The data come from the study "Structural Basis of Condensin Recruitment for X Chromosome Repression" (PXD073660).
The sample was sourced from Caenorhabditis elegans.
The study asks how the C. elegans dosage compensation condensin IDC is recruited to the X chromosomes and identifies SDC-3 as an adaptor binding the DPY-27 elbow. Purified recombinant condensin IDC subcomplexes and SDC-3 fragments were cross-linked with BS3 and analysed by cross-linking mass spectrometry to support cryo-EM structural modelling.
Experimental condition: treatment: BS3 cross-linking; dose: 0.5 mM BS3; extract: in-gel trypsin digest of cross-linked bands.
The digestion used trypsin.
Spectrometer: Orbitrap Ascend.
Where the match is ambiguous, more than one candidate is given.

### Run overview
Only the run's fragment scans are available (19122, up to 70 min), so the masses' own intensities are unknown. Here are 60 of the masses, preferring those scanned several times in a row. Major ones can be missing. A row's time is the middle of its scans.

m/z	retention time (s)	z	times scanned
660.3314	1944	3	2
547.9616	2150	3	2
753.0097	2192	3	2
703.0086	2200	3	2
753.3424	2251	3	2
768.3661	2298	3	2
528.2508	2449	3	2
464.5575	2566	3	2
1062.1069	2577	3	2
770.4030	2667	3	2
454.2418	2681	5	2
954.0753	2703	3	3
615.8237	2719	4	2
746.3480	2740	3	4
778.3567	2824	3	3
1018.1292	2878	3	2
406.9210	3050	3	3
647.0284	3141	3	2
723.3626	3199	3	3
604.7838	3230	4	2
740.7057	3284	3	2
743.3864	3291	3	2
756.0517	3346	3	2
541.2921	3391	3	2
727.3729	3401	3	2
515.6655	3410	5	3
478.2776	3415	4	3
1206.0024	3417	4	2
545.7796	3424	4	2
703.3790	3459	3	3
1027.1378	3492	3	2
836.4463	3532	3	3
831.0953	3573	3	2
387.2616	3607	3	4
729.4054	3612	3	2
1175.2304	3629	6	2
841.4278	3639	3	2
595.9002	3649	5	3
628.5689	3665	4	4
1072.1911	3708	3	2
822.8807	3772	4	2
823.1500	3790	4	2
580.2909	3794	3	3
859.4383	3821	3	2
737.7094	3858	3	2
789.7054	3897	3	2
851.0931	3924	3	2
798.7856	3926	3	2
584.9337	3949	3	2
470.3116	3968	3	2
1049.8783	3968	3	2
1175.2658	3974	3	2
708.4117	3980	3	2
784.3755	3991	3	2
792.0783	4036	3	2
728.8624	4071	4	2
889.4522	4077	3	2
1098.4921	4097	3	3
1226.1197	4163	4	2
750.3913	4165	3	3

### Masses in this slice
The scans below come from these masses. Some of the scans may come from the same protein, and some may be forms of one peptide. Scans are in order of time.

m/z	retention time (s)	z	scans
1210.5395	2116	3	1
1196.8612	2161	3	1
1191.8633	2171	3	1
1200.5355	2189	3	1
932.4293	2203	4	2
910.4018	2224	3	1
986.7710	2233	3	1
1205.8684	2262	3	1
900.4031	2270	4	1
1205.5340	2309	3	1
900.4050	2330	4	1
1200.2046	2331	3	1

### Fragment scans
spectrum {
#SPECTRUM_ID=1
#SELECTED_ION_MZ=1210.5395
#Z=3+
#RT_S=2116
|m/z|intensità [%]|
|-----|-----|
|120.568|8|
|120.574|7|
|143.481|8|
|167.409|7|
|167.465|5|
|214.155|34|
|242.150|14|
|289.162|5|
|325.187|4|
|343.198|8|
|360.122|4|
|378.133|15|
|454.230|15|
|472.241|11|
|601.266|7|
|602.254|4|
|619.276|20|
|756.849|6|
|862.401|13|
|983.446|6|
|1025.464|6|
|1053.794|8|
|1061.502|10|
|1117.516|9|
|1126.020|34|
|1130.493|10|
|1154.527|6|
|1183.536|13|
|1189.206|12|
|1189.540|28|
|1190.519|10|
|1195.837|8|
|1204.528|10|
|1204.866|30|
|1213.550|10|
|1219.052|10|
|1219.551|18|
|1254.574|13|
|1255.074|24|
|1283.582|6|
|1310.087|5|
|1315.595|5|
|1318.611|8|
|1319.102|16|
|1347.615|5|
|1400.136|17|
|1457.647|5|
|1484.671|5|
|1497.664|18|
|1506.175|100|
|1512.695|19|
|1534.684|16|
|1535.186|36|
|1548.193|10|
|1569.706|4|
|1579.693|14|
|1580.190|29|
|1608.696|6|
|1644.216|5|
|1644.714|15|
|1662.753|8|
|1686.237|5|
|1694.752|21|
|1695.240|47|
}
Proposed sequence: (cam)-ALTEM(ox)PDYQAADERPNNQPTTSTYGTANTENR
Confidence: 70%
Other possibilities: none in contention
From: Condensin complex subunit dpy-26 (dpy-26, G5EGE9), if the peptide is right
Identified fragments: y2 = 289.162, y8 = 862.401, y9 = 1025.464, y11 = 1213.550, y14 = 1512.695, y14²⁺ = 756.849, y18²⁺ = 983.446, y19²⁺ = 1061.502, y20²⁺ = 1126.020, y21²⁺ = 1183.536, y22²⁺ = 1219.052, y23²⁺ = 1254.574, y24²⁺ = 1318.611, y25²⁺ = 1400.136, y26²⁺ = 1457.647, y27²⁺ = 1506.175, y28²⁺ = 1579.693, y29²⁺ = 1644.216, y30²⁺ = 1694.752, b2 = 242.150, b3 = 343.198, b4 = 472.241, b5 = 619.276, y20-NH3²⁺ = 1117.516, y24-NH3²⁺ = 1310.087, y27-NH3²⁺ = 1497.664, y30-NH3²⁺ = 1686.237, b3-H2O = 325.187, b4-H2O = 454.230, b5-H2O = 601.266, a2 = 214.155, parent-CH4SO³⁺ = 1189.206, parent-H2O³⁺ = 1204.528, parent-NH3³⁺ = 1204.866, int(M(ox)PD) = 360.122, int(TEM(ox)) = 378.133, parent-CH4SO³⁺+i = 1189.540, y22²⁺+i = 1219.551, y23²⁺+i = 1255.074, y24²⁺+i = 1319.102, y28²⁺+i = 1580.190, y29²⁺+i = 1644.714, y30²⁺+i = 1695.240

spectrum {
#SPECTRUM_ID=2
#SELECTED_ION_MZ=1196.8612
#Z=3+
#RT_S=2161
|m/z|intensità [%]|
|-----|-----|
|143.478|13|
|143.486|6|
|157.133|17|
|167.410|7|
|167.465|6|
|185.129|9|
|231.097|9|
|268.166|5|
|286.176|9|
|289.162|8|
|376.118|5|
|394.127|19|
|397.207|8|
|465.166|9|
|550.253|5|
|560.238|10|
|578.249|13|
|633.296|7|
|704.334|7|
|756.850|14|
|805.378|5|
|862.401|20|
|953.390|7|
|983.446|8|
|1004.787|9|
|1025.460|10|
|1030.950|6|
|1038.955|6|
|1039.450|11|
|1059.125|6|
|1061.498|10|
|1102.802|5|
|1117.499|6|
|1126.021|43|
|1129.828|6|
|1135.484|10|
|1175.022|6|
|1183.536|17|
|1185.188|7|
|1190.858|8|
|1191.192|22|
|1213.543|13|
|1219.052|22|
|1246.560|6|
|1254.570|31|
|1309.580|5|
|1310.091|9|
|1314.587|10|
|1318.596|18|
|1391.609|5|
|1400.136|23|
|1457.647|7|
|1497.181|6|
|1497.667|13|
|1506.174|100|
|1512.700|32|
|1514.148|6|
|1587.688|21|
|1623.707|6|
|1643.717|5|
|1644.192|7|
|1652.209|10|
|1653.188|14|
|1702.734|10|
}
Proposed sequence: ALTEM(diox)PDYQAADERPNNQPTTSTYGTANTENR
Confidence: 90%
Other possibilities: none in contention
From: Condensin complex subunit dpy-26 (dpy-26, G5EGE9)
Identified fragments: y2 = 289.162, y5 = 633.296, y6 = 704.334, y7 = 805.378, y8 = 862.401, y9 = 1025.460, y11 = 1213.543, y12 = 1314.587, y14 = 1512.700, y14²⁺ = 756.850, y18²⁺ = 983.446, y19²⁺ = 1061.498, y20²⁺ = 1126.021, y21²⁺ = 1183.536, y22²⁺ = 1219.052, y23²⁺ = 1254.570, y24²⁺ = 1318.596, y25²⁺ = 1400.136, y26²⁺ = 1457.647, y27²⁺ = 1506.174, y28²⁺ = 1587.688, y29²⁺ = 1652.209, y30²⁺ = 1702.734, y30³⁺ = 1135.484, b2 = 185.129, b3 = 286.176, b5 = 578.249, b8 = 953.390, b14 = 1623.707, b18²⁺ = 1038.955, y20-NH3²⁺ = 1117.499, y21-NH3²⁺ = 1175.022, y24-NH3²⁺ = 1310.091, y25-NH3²⁺ = 1391.609, y27-NH3²⁺ = 1497.667, b3-H2O = 268.166, b4-H2O = 397.207, b5-H2O = 560.238, a2 = 157.133, a5 = 550.253, parent-H2O³⁺ = 1190.858, parent-NH3³⁺ = 1191.192, int(TE) = 231.097, int(M(diox)PD) = 376.118, int(TEM(diox)) = 394.127, b18²⁺+i = 1039.450

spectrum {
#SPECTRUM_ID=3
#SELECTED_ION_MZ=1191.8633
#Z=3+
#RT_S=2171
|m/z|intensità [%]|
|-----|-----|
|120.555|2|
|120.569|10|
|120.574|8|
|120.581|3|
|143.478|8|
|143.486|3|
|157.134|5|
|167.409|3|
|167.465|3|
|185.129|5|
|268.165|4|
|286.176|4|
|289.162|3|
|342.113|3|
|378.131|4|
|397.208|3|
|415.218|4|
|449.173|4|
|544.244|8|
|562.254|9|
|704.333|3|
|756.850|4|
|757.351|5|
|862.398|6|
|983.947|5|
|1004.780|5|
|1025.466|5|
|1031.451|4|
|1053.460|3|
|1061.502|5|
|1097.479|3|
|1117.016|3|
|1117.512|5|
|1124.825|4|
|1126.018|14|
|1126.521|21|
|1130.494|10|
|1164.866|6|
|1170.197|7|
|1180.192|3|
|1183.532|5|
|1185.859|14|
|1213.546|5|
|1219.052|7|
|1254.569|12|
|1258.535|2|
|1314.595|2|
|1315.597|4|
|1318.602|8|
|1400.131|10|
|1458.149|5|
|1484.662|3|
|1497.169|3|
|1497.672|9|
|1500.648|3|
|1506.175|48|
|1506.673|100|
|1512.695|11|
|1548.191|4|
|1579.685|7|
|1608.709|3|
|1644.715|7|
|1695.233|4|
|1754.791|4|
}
Proposed sequence: ALTEM(ox)PDYQAADERPNNQPTTSTYGTANTENR as its M+1 isotope
Confidence: 35%
Other possibilities: ALTEM(ox)PDYQ(deam)AADERPNNQPTTSTYGTANTENR - 10%
A deamidated peptide is hard to tell from a heavier isotope of the unmodified one.
From: Condensin complex subunit dpy-26 (dpy-26, G5EGE9), if the peptide is right
Identified fragments for the leading candidate: y2 = 289.162, y6 = 704.333, y8 = 862.398, y9 = 1025.466, y10 = 1126.521, y11 = 1213.546, y12 = 1314.595, y14 = 1512.695, y14²⁺ = 756.850, y16 = 1754.791, y19²⁺ = 1061.502, y20²⁺ = 1126.018, y21²⁺ = 1183.532, y22²⁺ = 1219.052, y23²⁺ = 1254.569, y24²⁺ = 1318.602, y25²⁺ = 1400.131, y27²⁺ = 1506.175, y28²⁺ = 1579.685, b2 = 185.129, b3 = 286.176, b4 = 415.218, b5 = 562.254, y20-H2O²⁺ = 1117.016, y20-NH3²⁺ = 1117.512, y27-H2O²⁺ = 1497.169, y27-NH3²⁺ = 1497.672, b3-H2O = 268.165, b4-H2O = 397.208, b5-H2O = 544.244, a2 = 157.134, parent-CH4SO³⁺ = 1170.197, parent-NH3³⁺ = 1185.859, int(TEM(ox)) = 378.131, y14²⁺+i = 757.351, y12+i = 1315.597, y27²⁺+i = 1506.673

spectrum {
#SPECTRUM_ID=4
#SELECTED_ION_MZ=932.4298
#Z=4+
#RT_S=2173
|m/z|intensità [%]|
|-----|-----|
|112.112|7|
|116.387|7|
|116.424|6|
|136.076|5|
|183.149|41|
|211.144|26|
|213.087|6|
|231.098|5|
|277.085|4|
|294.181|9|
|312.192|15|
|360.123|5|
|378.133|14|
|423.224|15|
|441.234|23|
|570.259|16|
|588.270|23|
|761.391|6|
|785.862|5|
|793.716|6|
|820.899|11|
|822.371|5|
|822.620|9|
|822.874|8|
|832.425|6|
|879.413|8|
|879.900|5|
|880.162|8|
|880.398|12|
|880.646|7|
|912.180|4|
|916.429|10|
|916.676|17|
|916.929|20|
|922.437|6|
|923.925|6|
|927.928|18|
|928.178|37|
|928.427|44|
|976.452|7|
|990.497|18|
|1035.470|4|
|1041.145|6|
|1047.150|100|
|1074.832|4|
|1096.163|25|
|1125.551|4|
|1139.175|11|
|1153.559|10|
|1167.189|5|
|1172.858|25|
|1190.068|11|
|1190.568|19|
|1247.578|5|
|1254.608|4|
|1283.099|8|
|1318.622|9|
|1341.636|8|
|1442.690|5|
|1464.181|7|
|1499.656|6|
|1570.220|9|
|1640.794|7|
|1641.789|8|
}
Proposed sequence: (+26)-ALTEM(ox)PDYQAADERPNNQPTTSTYGTANTENRK
Confidence: 90%
Other possibilities: none in contention
From: Condensin complex subunit dpy-26 (dpy-26, G5EGE9)
Identified fragments: y6 = 761.391, y7 = 832.425, y9 = 990.497, y10 = 1153.559, y11 = 1254.608, y12 = 1341.636, y13 = 1442.690, y15 = 1640.794, y15²⁺ = 820.899, y20²⁺ = 1125.551, y21²⁺ = 1190.068, y21³⁺ = 793.716, y22²⁺ = 1247.578, y23²⁺ = 1283.099, y24²⁺ = 1318.622, y24³⁺ = 879.413, y26²⁺ = 1464.181, y26³⁺ = 976.452, y28²⁺ = 1570.220, y28³⁺ = 1047.150, y29³⁺ = 1096.163, y30³⁺ = 1139.175, y31³⁺ = 1172.858, y31⁴⁺ = 879.900, b2 = 211.144, b3 = 312.192, b4 = 441.234, b5 = 588.270, b3-H2O = 294.181, b4-H2O = 423.224, b5-H2O = 570.259, a2 = 183.149, parent-CH4SO⁴⁺ = 916.429, parent-H2O⁴⁺ = 927.928, parent-NH3⁴⁺ = 928.178, int(PD) = 213.087, int(TE) = 231.098, int(EM(ox)) = 277.085, int(M(ox)PD) = 360.123, int(TEM(ox)) = 378.133, Imm-Y = 136.076, parent-CH4SO⁴⁺+i = 916.676, parent-CH4SO⁴⁺+2i = 916.929, parent-NH3⁴⁺+i = 928.427, y21²⁺+i = 1190.568, y15+i = 1641.789

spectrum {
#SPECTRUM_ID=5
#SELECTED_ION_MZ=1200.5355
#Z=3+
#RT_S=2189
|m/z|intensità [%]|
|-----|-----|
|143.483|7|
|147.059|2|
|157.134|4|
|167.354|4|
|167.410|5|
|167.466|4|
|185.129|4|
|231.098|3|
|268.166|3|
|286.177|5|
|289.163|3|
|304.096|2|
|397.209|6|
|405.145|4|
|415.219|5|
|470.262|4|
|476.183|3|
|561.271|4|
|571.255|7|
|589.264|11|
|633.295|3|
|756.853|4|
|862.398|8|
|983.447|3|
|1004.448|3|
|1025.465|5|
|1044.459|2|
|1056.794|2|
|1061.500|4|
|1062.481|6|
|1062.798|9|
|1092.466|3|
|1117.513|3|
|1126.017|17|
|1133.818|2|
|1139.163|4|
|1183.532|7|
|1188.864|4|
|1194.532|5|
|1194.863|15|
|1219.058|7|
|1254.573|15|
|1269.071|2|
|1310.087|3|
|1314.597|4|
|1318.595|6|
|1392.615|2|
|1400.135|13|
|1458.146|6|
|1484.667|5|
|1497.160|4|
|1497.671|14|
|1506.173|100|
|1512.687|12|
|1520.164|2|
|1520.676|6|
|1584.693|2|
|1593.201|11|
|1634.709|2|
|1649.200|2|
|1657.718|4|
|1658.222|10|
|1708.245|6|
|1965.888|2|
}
Proposed sequence: unknown

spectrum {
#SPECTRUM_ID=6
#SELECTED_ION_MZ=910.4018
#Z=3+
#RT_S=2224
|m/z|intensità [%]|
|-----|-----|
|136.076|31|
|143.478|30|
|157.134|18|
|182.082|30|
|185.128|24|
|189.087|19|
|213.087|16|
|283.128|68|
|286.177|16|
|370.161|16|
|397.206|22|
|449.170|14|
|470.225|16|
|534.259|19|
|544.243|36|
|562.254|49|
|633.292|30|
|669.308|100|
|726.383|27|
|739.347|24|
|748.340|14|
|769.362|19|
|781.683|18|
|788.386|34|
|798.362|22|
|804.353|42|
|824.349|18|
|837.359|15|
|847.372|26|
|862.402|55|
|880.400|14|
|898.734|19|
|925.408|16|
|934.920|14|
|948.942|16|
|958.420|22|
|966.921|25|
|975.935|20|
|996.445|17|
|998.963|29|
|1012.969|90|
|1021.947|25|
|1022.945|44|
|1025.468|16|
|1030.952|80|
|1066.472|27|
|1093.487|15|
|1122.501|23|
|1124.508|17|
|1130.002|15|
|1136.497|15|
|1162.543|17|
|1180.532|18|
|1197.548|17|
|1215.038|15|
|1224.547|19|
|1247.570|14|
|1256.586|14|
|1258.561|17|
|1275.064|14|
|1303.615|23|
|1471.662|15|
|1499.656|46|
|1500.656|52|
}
Proposed sequence: ALTEM(ox)PDYQAADERPNNQPTTSTY
Confidence: 99%
Other possibilities: none in contention
From: Condensin complex subunit dpy-26 (dpy-26, G5EGE9)
Identified fragments: y1 = 182.082, y2 = 283.128, y3 = 370.161, y6 = 669.308, y10 = 1122.501, b2 = 185.128, b3 = 286.177, b5 = 562.254, b10 = 1136.497, b14²⁺ = 804.353, b17²⁺ = 966.921, b18²⁺ = 1030.952, b20²⁺ = 1130.002, b21²⁺ = 1180.532, b4-H2O = 397.206, b5-H2O = 544.243, b12-CH4SO = 1258.561, b17-NH3²⁺ = 958.420, b18-H2O²⁺ = 1021.947, b22-H2O²⁺ = 1215.038, a2 = 157.134, a5 = 534.259, int(TS) = 189.087, int(PD) = 213.087, Imm-Y = 136.076

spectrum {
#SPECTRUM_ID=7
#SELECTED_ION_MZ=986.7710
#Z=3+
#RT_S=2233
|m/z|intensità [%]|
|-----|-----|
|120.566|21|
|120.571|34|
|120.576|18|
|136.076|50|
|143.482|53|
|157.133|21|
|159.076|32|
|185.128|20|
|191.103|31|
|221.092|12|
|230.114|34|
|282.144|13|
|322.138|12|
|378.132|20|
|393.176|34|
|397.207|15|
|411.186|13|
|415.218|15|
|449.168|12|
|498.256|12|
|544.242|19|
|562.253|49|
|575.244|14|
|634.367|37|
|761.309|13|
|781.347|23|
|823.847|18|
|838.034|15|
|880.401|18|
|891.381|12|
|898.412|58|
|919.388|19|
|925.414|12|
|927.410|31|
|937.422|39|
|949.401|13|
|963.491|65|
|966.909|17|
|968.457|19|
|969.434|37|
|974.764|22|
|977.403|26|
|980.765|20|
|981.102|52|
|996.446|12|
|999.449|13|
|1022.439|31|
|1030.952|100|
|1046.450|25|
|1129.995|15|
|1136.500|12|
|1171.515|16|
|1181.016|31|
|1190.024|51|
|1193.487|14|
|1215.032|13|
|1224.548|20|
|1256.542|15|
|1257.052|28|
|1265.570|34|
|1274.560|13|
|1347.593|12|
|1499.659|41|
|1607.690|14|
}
Compared with scan 6, this peptide measures about 229.11 Da heavier. Recurring here: that scan's b2, b5, b10, b17²⁺, b18²⁺ and b20²⁺. Shifted by that mass: scan 6's y1 to 411.186 (y4 here), y6 to 898.412 (y9 here).
Proposed sequence: ALTEM(ox)PDYQAADERPNNQPTTSTYGTA
Confidence: 90%
Other possibilities: none in contention
From: Condensin complex subunit dpy-26 (dpy-26, G5EGE9)
Identified fragments: y2 = 191.103, y4 = 411.186, y9 = 898.412, b2 = 185.128, b4 = 415.218, b5 = 562.253, b10 = 1136.500, b14 = 1607.690, b17²⁺ = 966.909, b18²⁺ = 1030.952, b20²⁺ = 1129.995, b23²⁺ = 1274.560, y3-H2O = 230.114, y4-H2O = 393.176, y9-H2O = 880.401, y22-H2O²⁺ = 1190.024, b4-H2O = 397.207, b5-CH4SO = 498.256, b5-H2O = 544.242, b8-H2O = 919.388, b18-NH3²⁺ = 1022.439, b21-H2O²⁺ = 1171.515, b22-H2O²⁺ = 1215.032, b23-H2O²⁺ = 1265.570, b24-NH3²⁺ = 1347.593, a2 = 157.133, parent-H2O³⁺ = 980.765, parent-NH3³⁺ = 981.102, int(GT) = 159.076, int(YG) = 221.092, int(TYG) = 322.138, int(TEM(ox)) = 378.132, int(PDYQA) = 575.244, Imm-Y = 136.076

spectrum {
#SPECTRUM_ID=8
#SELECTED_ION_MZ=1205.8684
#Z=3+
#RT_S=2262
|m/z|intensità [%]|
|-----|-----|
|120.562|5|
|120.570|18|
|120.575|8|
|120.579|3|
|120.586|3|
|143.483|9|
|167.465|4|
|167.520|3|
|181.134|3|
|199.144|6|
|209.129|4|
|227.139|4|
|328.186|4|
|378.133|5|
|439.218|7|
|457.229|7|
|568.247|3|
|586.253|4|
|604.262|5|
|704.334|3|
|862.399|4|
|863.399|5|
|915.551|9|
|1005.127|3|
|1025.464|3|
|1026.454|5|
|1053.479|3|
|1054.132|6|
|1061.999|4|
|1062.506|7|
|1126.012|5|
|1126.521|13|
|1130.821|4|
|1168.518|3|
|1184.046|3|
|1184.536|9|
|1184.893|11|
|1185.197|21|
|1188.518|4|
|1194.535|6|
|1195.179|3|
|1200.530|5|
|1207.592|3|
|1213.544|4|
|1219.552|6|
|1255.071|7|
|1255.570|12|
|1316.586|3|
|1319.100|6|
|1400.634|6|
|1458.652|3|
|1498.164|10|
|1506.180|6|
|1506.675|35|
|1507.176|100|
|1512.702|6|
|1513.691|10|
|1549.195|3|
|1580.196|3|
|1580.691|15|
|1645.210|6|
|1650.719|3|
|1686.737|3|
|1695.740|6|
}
Proposed sequence: (carb)-ALTEM(ox)PDYQAADERPNNQPTTSTYGTANTENR
Confidence: 35%
Other possibilities: none in contention
From: Condensin complex subunit dpy-26 (dpy-26, G5EGE9), if the peptide is right
Identified fragments: y6 = 704.334, y8 = 862.399, y9 = 1025.464, y10 = 1126.521, y11 = 1213.544, y14 = 1512.702, y20²⁺ = 1126.012, y27²⁺ = 1506.180, b14 = 1650.719, b28²⁺ = 1549.195, parent-CH4SO³⁺ = 1184.536, y8+i = 863.399

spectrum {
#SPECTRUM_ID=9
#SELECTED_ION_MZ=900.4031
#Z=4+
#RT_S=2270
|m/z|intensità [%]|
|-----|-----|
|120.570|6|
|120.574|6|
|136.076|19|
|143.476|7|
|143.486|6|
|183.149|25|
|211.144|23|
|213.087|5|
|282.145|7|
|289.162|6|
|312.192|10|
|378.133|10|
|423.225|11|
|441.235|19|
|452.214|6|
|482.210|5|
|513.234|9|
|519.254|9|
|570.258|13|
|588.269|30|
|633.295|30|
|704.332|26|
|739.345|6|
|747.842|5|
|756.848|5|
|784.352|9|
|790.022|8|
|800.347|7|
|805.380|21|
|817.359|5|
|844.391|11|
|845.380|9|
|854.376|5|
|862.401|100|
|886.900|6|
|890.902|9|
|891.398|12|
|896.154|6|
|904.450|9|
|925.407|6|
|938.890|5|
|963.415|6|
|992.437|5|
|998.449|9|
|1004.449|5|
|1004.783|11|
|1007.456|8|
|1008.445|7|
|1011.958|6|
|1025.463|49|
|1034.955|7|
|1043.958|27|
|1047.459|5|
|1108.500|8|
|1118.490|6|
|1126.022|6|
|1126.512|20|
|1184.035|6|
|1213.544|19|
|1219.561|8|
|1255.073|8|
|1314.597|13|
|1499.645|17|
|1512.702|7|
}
Compared with scan 4, this peptide measures about 128.11 Da lighter. The peaks in common include scan 4's b2, b3, b4 and b5. Moved by the same mass: scan 4's y6 to 633.295 (y5 here), y7 to 704.332 (y6 here), y9 to 862.401 (y8 here), y10 to 1025.463 (y9 here), y11 to 1126.512 (y10 here).
Proposed sequence: (+26)-ALTEM(ox)PDYQAADERPNNQPTTSTYGTANTENR
Confidence: 85%
Other possibilities: none in contention
From: Condensin complex subunit dpy-26 (dpy-26, G5EGE9)
Identified fragments: y2 = 289.162, y4 = 519.254, y5 = 633.295, y6 = 704.332, y7 = 805.380, y8 = 862.401, y9 = 1025.463, y9²⁺ = 513.234, y10 = 1126.512, y11 = 1213.544, y12 = 1314.597, y14 = 1512.702, y14²⁺ = 756.848, y20²⁺ = 1126.022, y27³⁺ = 1004.449, b2 = 211.144, b3 = 312.192, b4 = 441.235, b5 = 588.269, b7 = 800.347, b8 = 963.415, b14²⁺ = 817.359, b18²⁺ = 1043.958, y8-H2O = 844.391, y8-NH3 = 845.380, y9-H2O = 1007.456, y9-NH3 = 1008.445, y10-H2O = 1108.500, y14-H2O²⁺ = 747.842, b4-H2O = 423.225, b5-H2O = 570.258, b18-H2O²⁺ = 1034.955, a2 = 183.149, parent-NH3⁴⁺ = 896.154, int(PD) = 213.087, int(TEM(ox)) = 378.133, Imm-Y = 136.076, y27³⁺+i = 1004.783

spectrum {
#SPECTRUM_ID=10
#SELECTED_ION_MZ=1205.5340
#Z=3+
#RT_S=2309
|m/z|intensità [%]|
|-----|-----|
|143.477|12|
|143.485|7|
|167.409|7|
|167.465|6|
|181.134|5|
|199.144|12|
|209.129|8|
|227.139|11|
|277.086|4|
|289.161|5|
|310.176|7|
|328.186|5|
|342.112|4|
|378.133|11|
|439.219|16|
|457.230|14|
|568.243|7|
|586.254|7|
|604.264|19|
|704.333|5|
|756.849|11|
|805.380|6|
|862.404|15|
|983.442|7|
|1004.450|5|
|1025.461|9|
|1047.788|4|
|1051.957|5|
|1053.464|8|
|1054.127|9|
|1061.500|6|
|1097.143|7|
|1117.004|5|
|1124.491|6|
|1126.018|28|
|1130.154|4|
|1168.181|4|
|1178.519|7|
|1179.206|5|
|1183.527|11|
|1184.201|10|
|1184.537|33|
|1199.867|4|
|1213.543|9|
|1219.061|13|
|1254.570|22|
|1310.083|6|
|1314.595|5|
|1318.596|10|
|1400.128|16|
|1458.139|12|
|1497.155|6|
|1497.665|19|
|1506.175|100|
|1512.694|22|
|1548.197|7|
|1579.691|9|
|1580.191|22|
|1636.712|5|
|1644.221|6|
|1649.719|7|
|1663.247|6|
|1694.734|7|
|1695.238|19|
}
Relative to scan 9, the neutral mass is about 16.00 Da heavier. The peaks in common include scan 9's y7, y8, y9, y11, y12, y14, y14²⁺ and y20²⁺. Shifted by that mass, divided by the ion's charge: scan 9's b2 to 227.139, b3 to 328.186, b4 to 457.230, b5 to 604.264, b18²⁺ to 1051.957.
Proposed sequence: (ac)-ALTEM(ox)PDYQAADERPNNQPTTSTYGTANTENR
Confidence: 85%
Other possibilities: none in contention
From: Condensin complex subunit dpy-26 (dpy-26, G5EGE9)
Identified fragments: y2 = 289.161, y6 = 704.333, y7 = 805.380, y8 = 862.404, y9 = 1025.461, y11 = 1213.543, y12 = 1314.595, y14 = 1512.694, y14²⁺ = 756.849, y18²⁺ = 983.442, y19²⁺ = 1061.500, y20²⁺ = 1126.018, y21²⁺ = 1183.527, y22²⁺ = 1219.061, y23²⁺ = 1254.570, y24²⁺ = 1318.596, y25²⁺ = 1400.128, y27²⁺ = 1506.175, y28²⁺ = 1579.691, y29²⁺ = 1644.221, y30²⁺ = 1694.734, y30³⁺ = 1130.154, b2 = 227.139, b3 = 328.186, b4 = 457.230, b5 = 604.264, b14 = 1649.719, b18²⁺ = 1051.957, y20-H2O²⁺ = 1117.004, y24-NH3²⁺ = 1310.083, y27-H2O²⁺ = 1497.155, y27-NH3²⁺ = 1497.665, b2-H2O = 209.129, b3-H2O = 310.176, b4-H2O = 439.219, b5-H2O = 586.254, a2 = 199.144, parent-CH4SO³⁺ = 1184.201, parent-NH3³⁺ = 1199.867, int(EM(ox)) = 277.086, int(TEM(ox)) = 378.133, parent-CH4SO³⁺+i = 1184.537, y28²⁺+i = 1580.191, y30²⁺+i = 1695.238

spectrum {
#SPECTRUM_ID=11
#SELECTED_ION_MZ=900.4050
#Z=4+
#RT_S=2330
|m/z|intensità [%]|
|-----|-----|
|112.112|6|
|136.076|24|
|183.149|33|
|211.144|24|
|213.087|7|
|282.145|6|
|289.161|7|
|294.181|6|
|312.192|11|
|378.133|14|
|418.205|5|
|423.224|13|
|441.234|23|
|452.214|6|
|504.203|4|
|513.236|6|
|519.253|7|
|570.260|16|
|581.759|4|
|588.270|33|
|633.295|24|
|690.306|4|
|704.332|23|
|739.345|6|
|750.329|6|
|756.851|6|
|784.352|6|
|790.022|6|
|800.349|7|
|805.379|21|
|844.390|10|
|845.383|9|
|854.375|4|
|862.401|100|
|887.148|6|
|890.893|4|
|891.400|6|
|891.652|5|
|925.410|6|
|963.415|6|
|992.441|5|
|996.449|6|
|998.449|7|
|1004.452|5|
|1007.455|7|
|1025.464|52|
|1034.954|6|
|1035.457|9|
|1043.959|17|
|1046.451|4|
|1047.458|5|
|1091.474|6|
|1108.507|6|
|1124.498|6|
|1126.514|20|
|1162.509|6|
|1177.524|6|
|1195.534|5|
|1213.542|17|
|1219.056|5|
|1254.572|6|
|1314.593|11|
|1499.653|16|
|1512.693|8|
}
The same precursor as scan 9. Shared peaks include scan 9's y9, y9²⁺, y10, y11, y12, y14, y14²⁺ and y27³⁺.
Proposed sequence: (+26)-ALTEM(ox)PDYQAADERPNNQPTTSTYGTANTENR
Confidence: 85%
Other possibilities: none in contention
From: Condensin complex subunit dpy-26 (dpy-26, G5EGE9)
Identified fragments: y2 = 289.161, y3 = 418.205, y4 = 519.253, y5 = 633.295, y6 = 704.332, y7 = 805.379, y8 = 862.401, y9 = 1025.464, y9²⁺ = 513.236, y10 = 1126.514, y11 = 1213.542, y12 = 1314.593, y14 = 1512.693, y14²⁺ = 756.851, y22²⁺ = 1219.056, y23²⁺ = 1254.572, y27³⁺ = 1004.452, b2 = 211.144, b3 = 312.192, b4 = 441.234, b5 = 588.270, b7 = 800.349, b8 = 963.415, b9 = 1091.474, b10 = 1162.509, b18²⁺ = 1043.959, y8-H2O = 844.390, y8-NH3 = 845.383, y9-H2O = 1007.455, y10-H2O = 1108.507, y11-H2O = 1195.534, b3-H2O = 294.181, b4-H2O = 423.224, b5-H2O = 570.260, b18-H2O²⁺ = 1034.954, b18-NH3²⁺ = 1035.457, a2 = 183.149, int(PD) = 213.087, int(TEM(ox)) = 378.133, Imm-Y = 136.076

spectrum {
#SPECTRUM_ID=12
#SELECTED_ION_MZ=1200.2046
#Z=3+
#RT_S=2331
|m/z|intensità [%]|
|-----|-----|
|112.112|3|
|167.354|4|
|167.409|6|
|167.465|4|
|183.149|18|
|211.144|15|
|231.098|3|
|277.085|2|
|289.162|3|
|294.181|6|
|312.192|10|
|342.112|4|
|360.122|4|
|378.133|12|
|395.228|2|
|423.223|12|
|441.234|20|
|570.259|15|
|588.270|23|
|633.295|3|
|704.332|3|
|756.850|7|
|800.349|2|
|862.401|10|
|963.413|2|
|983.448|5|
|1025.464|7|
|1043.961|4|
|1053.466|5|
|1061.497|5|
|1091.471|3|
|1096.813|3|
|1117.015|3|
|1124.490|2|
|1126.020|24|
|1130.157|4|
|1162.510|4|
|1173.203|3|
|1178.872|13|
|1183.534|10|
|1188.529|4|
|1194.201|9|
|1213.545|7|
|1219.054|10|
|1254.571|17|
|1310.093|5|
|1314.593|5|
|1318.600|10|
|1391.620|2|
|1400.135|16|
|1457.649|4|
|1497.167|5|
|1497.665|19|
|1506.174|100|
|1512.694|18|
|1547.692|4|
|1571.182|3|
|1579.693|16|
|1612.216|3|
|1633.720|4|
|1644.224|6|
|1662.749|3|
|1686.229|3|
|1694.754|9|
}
Same neutral mass as scan 11, at another charge and at about the same time. Recurring here: scan 11's y8, y9, y11, y12, y14, y14²⁺, y22²⁺ and y23²⁺.
Proposed sequence: (+26)-ALTEM(ox)PDYQAADERPNNQPTTSTYGTANTENR
Confidence: 90%
Other possibilities: none in contention
From: Condensin complex subunit dpy-26 (dpy-26, G5EGE9)
Identified fragments: y2 = 289.162, y5 = 633.295, y6 = 704.332, y8 = 862.401, y9 = 1025.464, y11 = 1213.545, y12 = 1314.593, y14 = 1512.694, y14²⁺ = 756.850, y18²⁺ = 983.448, y19²⁺ = 1061.497, y20²⁺ = 1126.020, y21²⁺ = 1183.534, y22²⁺ = 1219.054, y23²⁺ = 1254.571, y24²⁺ = 1318.600, y25²⁺ = 1400.135, y26²⁺ = 1457.649, y27²⁺ = 1506.174, y28²⁺ = 1579.693, y29²⁺ = 1644.224, y30³⁺ = 1130.157, b2 = 211.144, b3 = 312.192, b4 = 441.234, b5 = 588.270, b7 = 800.349, b8 = 963.413, b9 = 1091.471, b10 = 1162.510, b14 = 1633.720, b18²⁺ = 1043.961, y20-H2O²⁺ = 1117.015, y24-NH3²⁺ = 1310.093, y25-NH3²⁺ = 1391.620, y27-H2O²⁺ = 1497.167, y27-NH3²⁺ = 1497.665, y28-CH4SO²⁺ = 1547.692, y28-NH3²⁺ = 1571.182, y29-CH4SO²⁺ = 1612.216, y30-NH3²⁺ = 1686.229, b3-H2O = 294.181, b4-H2O = 423.223, b5-H2O = 570.259, a2 = 183.149, parent-CH4SO³⁺ = 1178.872, parent-H2O³⁺ = 1194.201, int(TE) = 231.098, int(EM(ox)) = 277.085, int(M(ox)PD) = 360.122, int(TEM(ox)) = 378.133

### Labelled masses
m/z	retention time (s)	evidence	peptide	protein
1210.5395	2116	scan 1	(cam)-ALTEM(ox)PDYQAADERPNNQPTTSTYGTANTENR (uncertain)	dpy-26, if the peptide is right
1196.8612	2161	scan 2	ALTEM(diox)PDYQAADERPNNQPTTSTYGTANTENR	dpy-26
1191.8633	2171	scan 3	ALTEM(ox)PDYQAADERPNNQPTTSTYGTANTENR as its M+1 isotope (only a guess)	dpy-26, if the peptide is right
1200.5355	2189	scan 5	unassigned	-
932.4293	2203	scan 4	(+26)-ALTEM(ox)PDYQAADERPNNQPTTSTYGTANTENRK	dpy-26
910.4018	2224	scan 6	ALTEM(ox)PDYQAADERPNNQPTTSTY	dpy-26
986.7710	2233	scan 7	ALTEM(ox)PDYQAADERPNNQPTTSTYGTA	dpy-26
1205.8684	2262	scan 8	(carb)-ALTEM(ox)PDYQAADERPNNQPTTSTYGTANTENR (only a guess)	dpy-26, if the peptide is right
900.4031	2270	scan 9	(+26)-ALTEM(ox)PDYQAADERPNNQPTTSTYGTANTENR	dpy-26
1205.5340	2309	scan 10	(ac)-ALTEM(ox)PDYQAADERPNNQPTTSTYGTANTENR	dpy-26
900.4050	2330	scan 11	(+26)-ALTEM(ox)PDYQAADERPNNQPTTSTYGTANTENR	dpy-26
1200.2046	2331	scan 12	(+26)-ALTEM(ox)PDYQAADERPNNQPTTSTYGTANTENR	dpy-26

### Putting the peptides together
- Scans 2, 4, 6, 7, 9, 10, 11 and 12: 4 peptides of Condensin complex subunit dpy-26 (dpy-26, G5EGE9). These scans cover residues 1091-1123 of its 1263 residues. Scans 1, 3 and 8 may belong here too.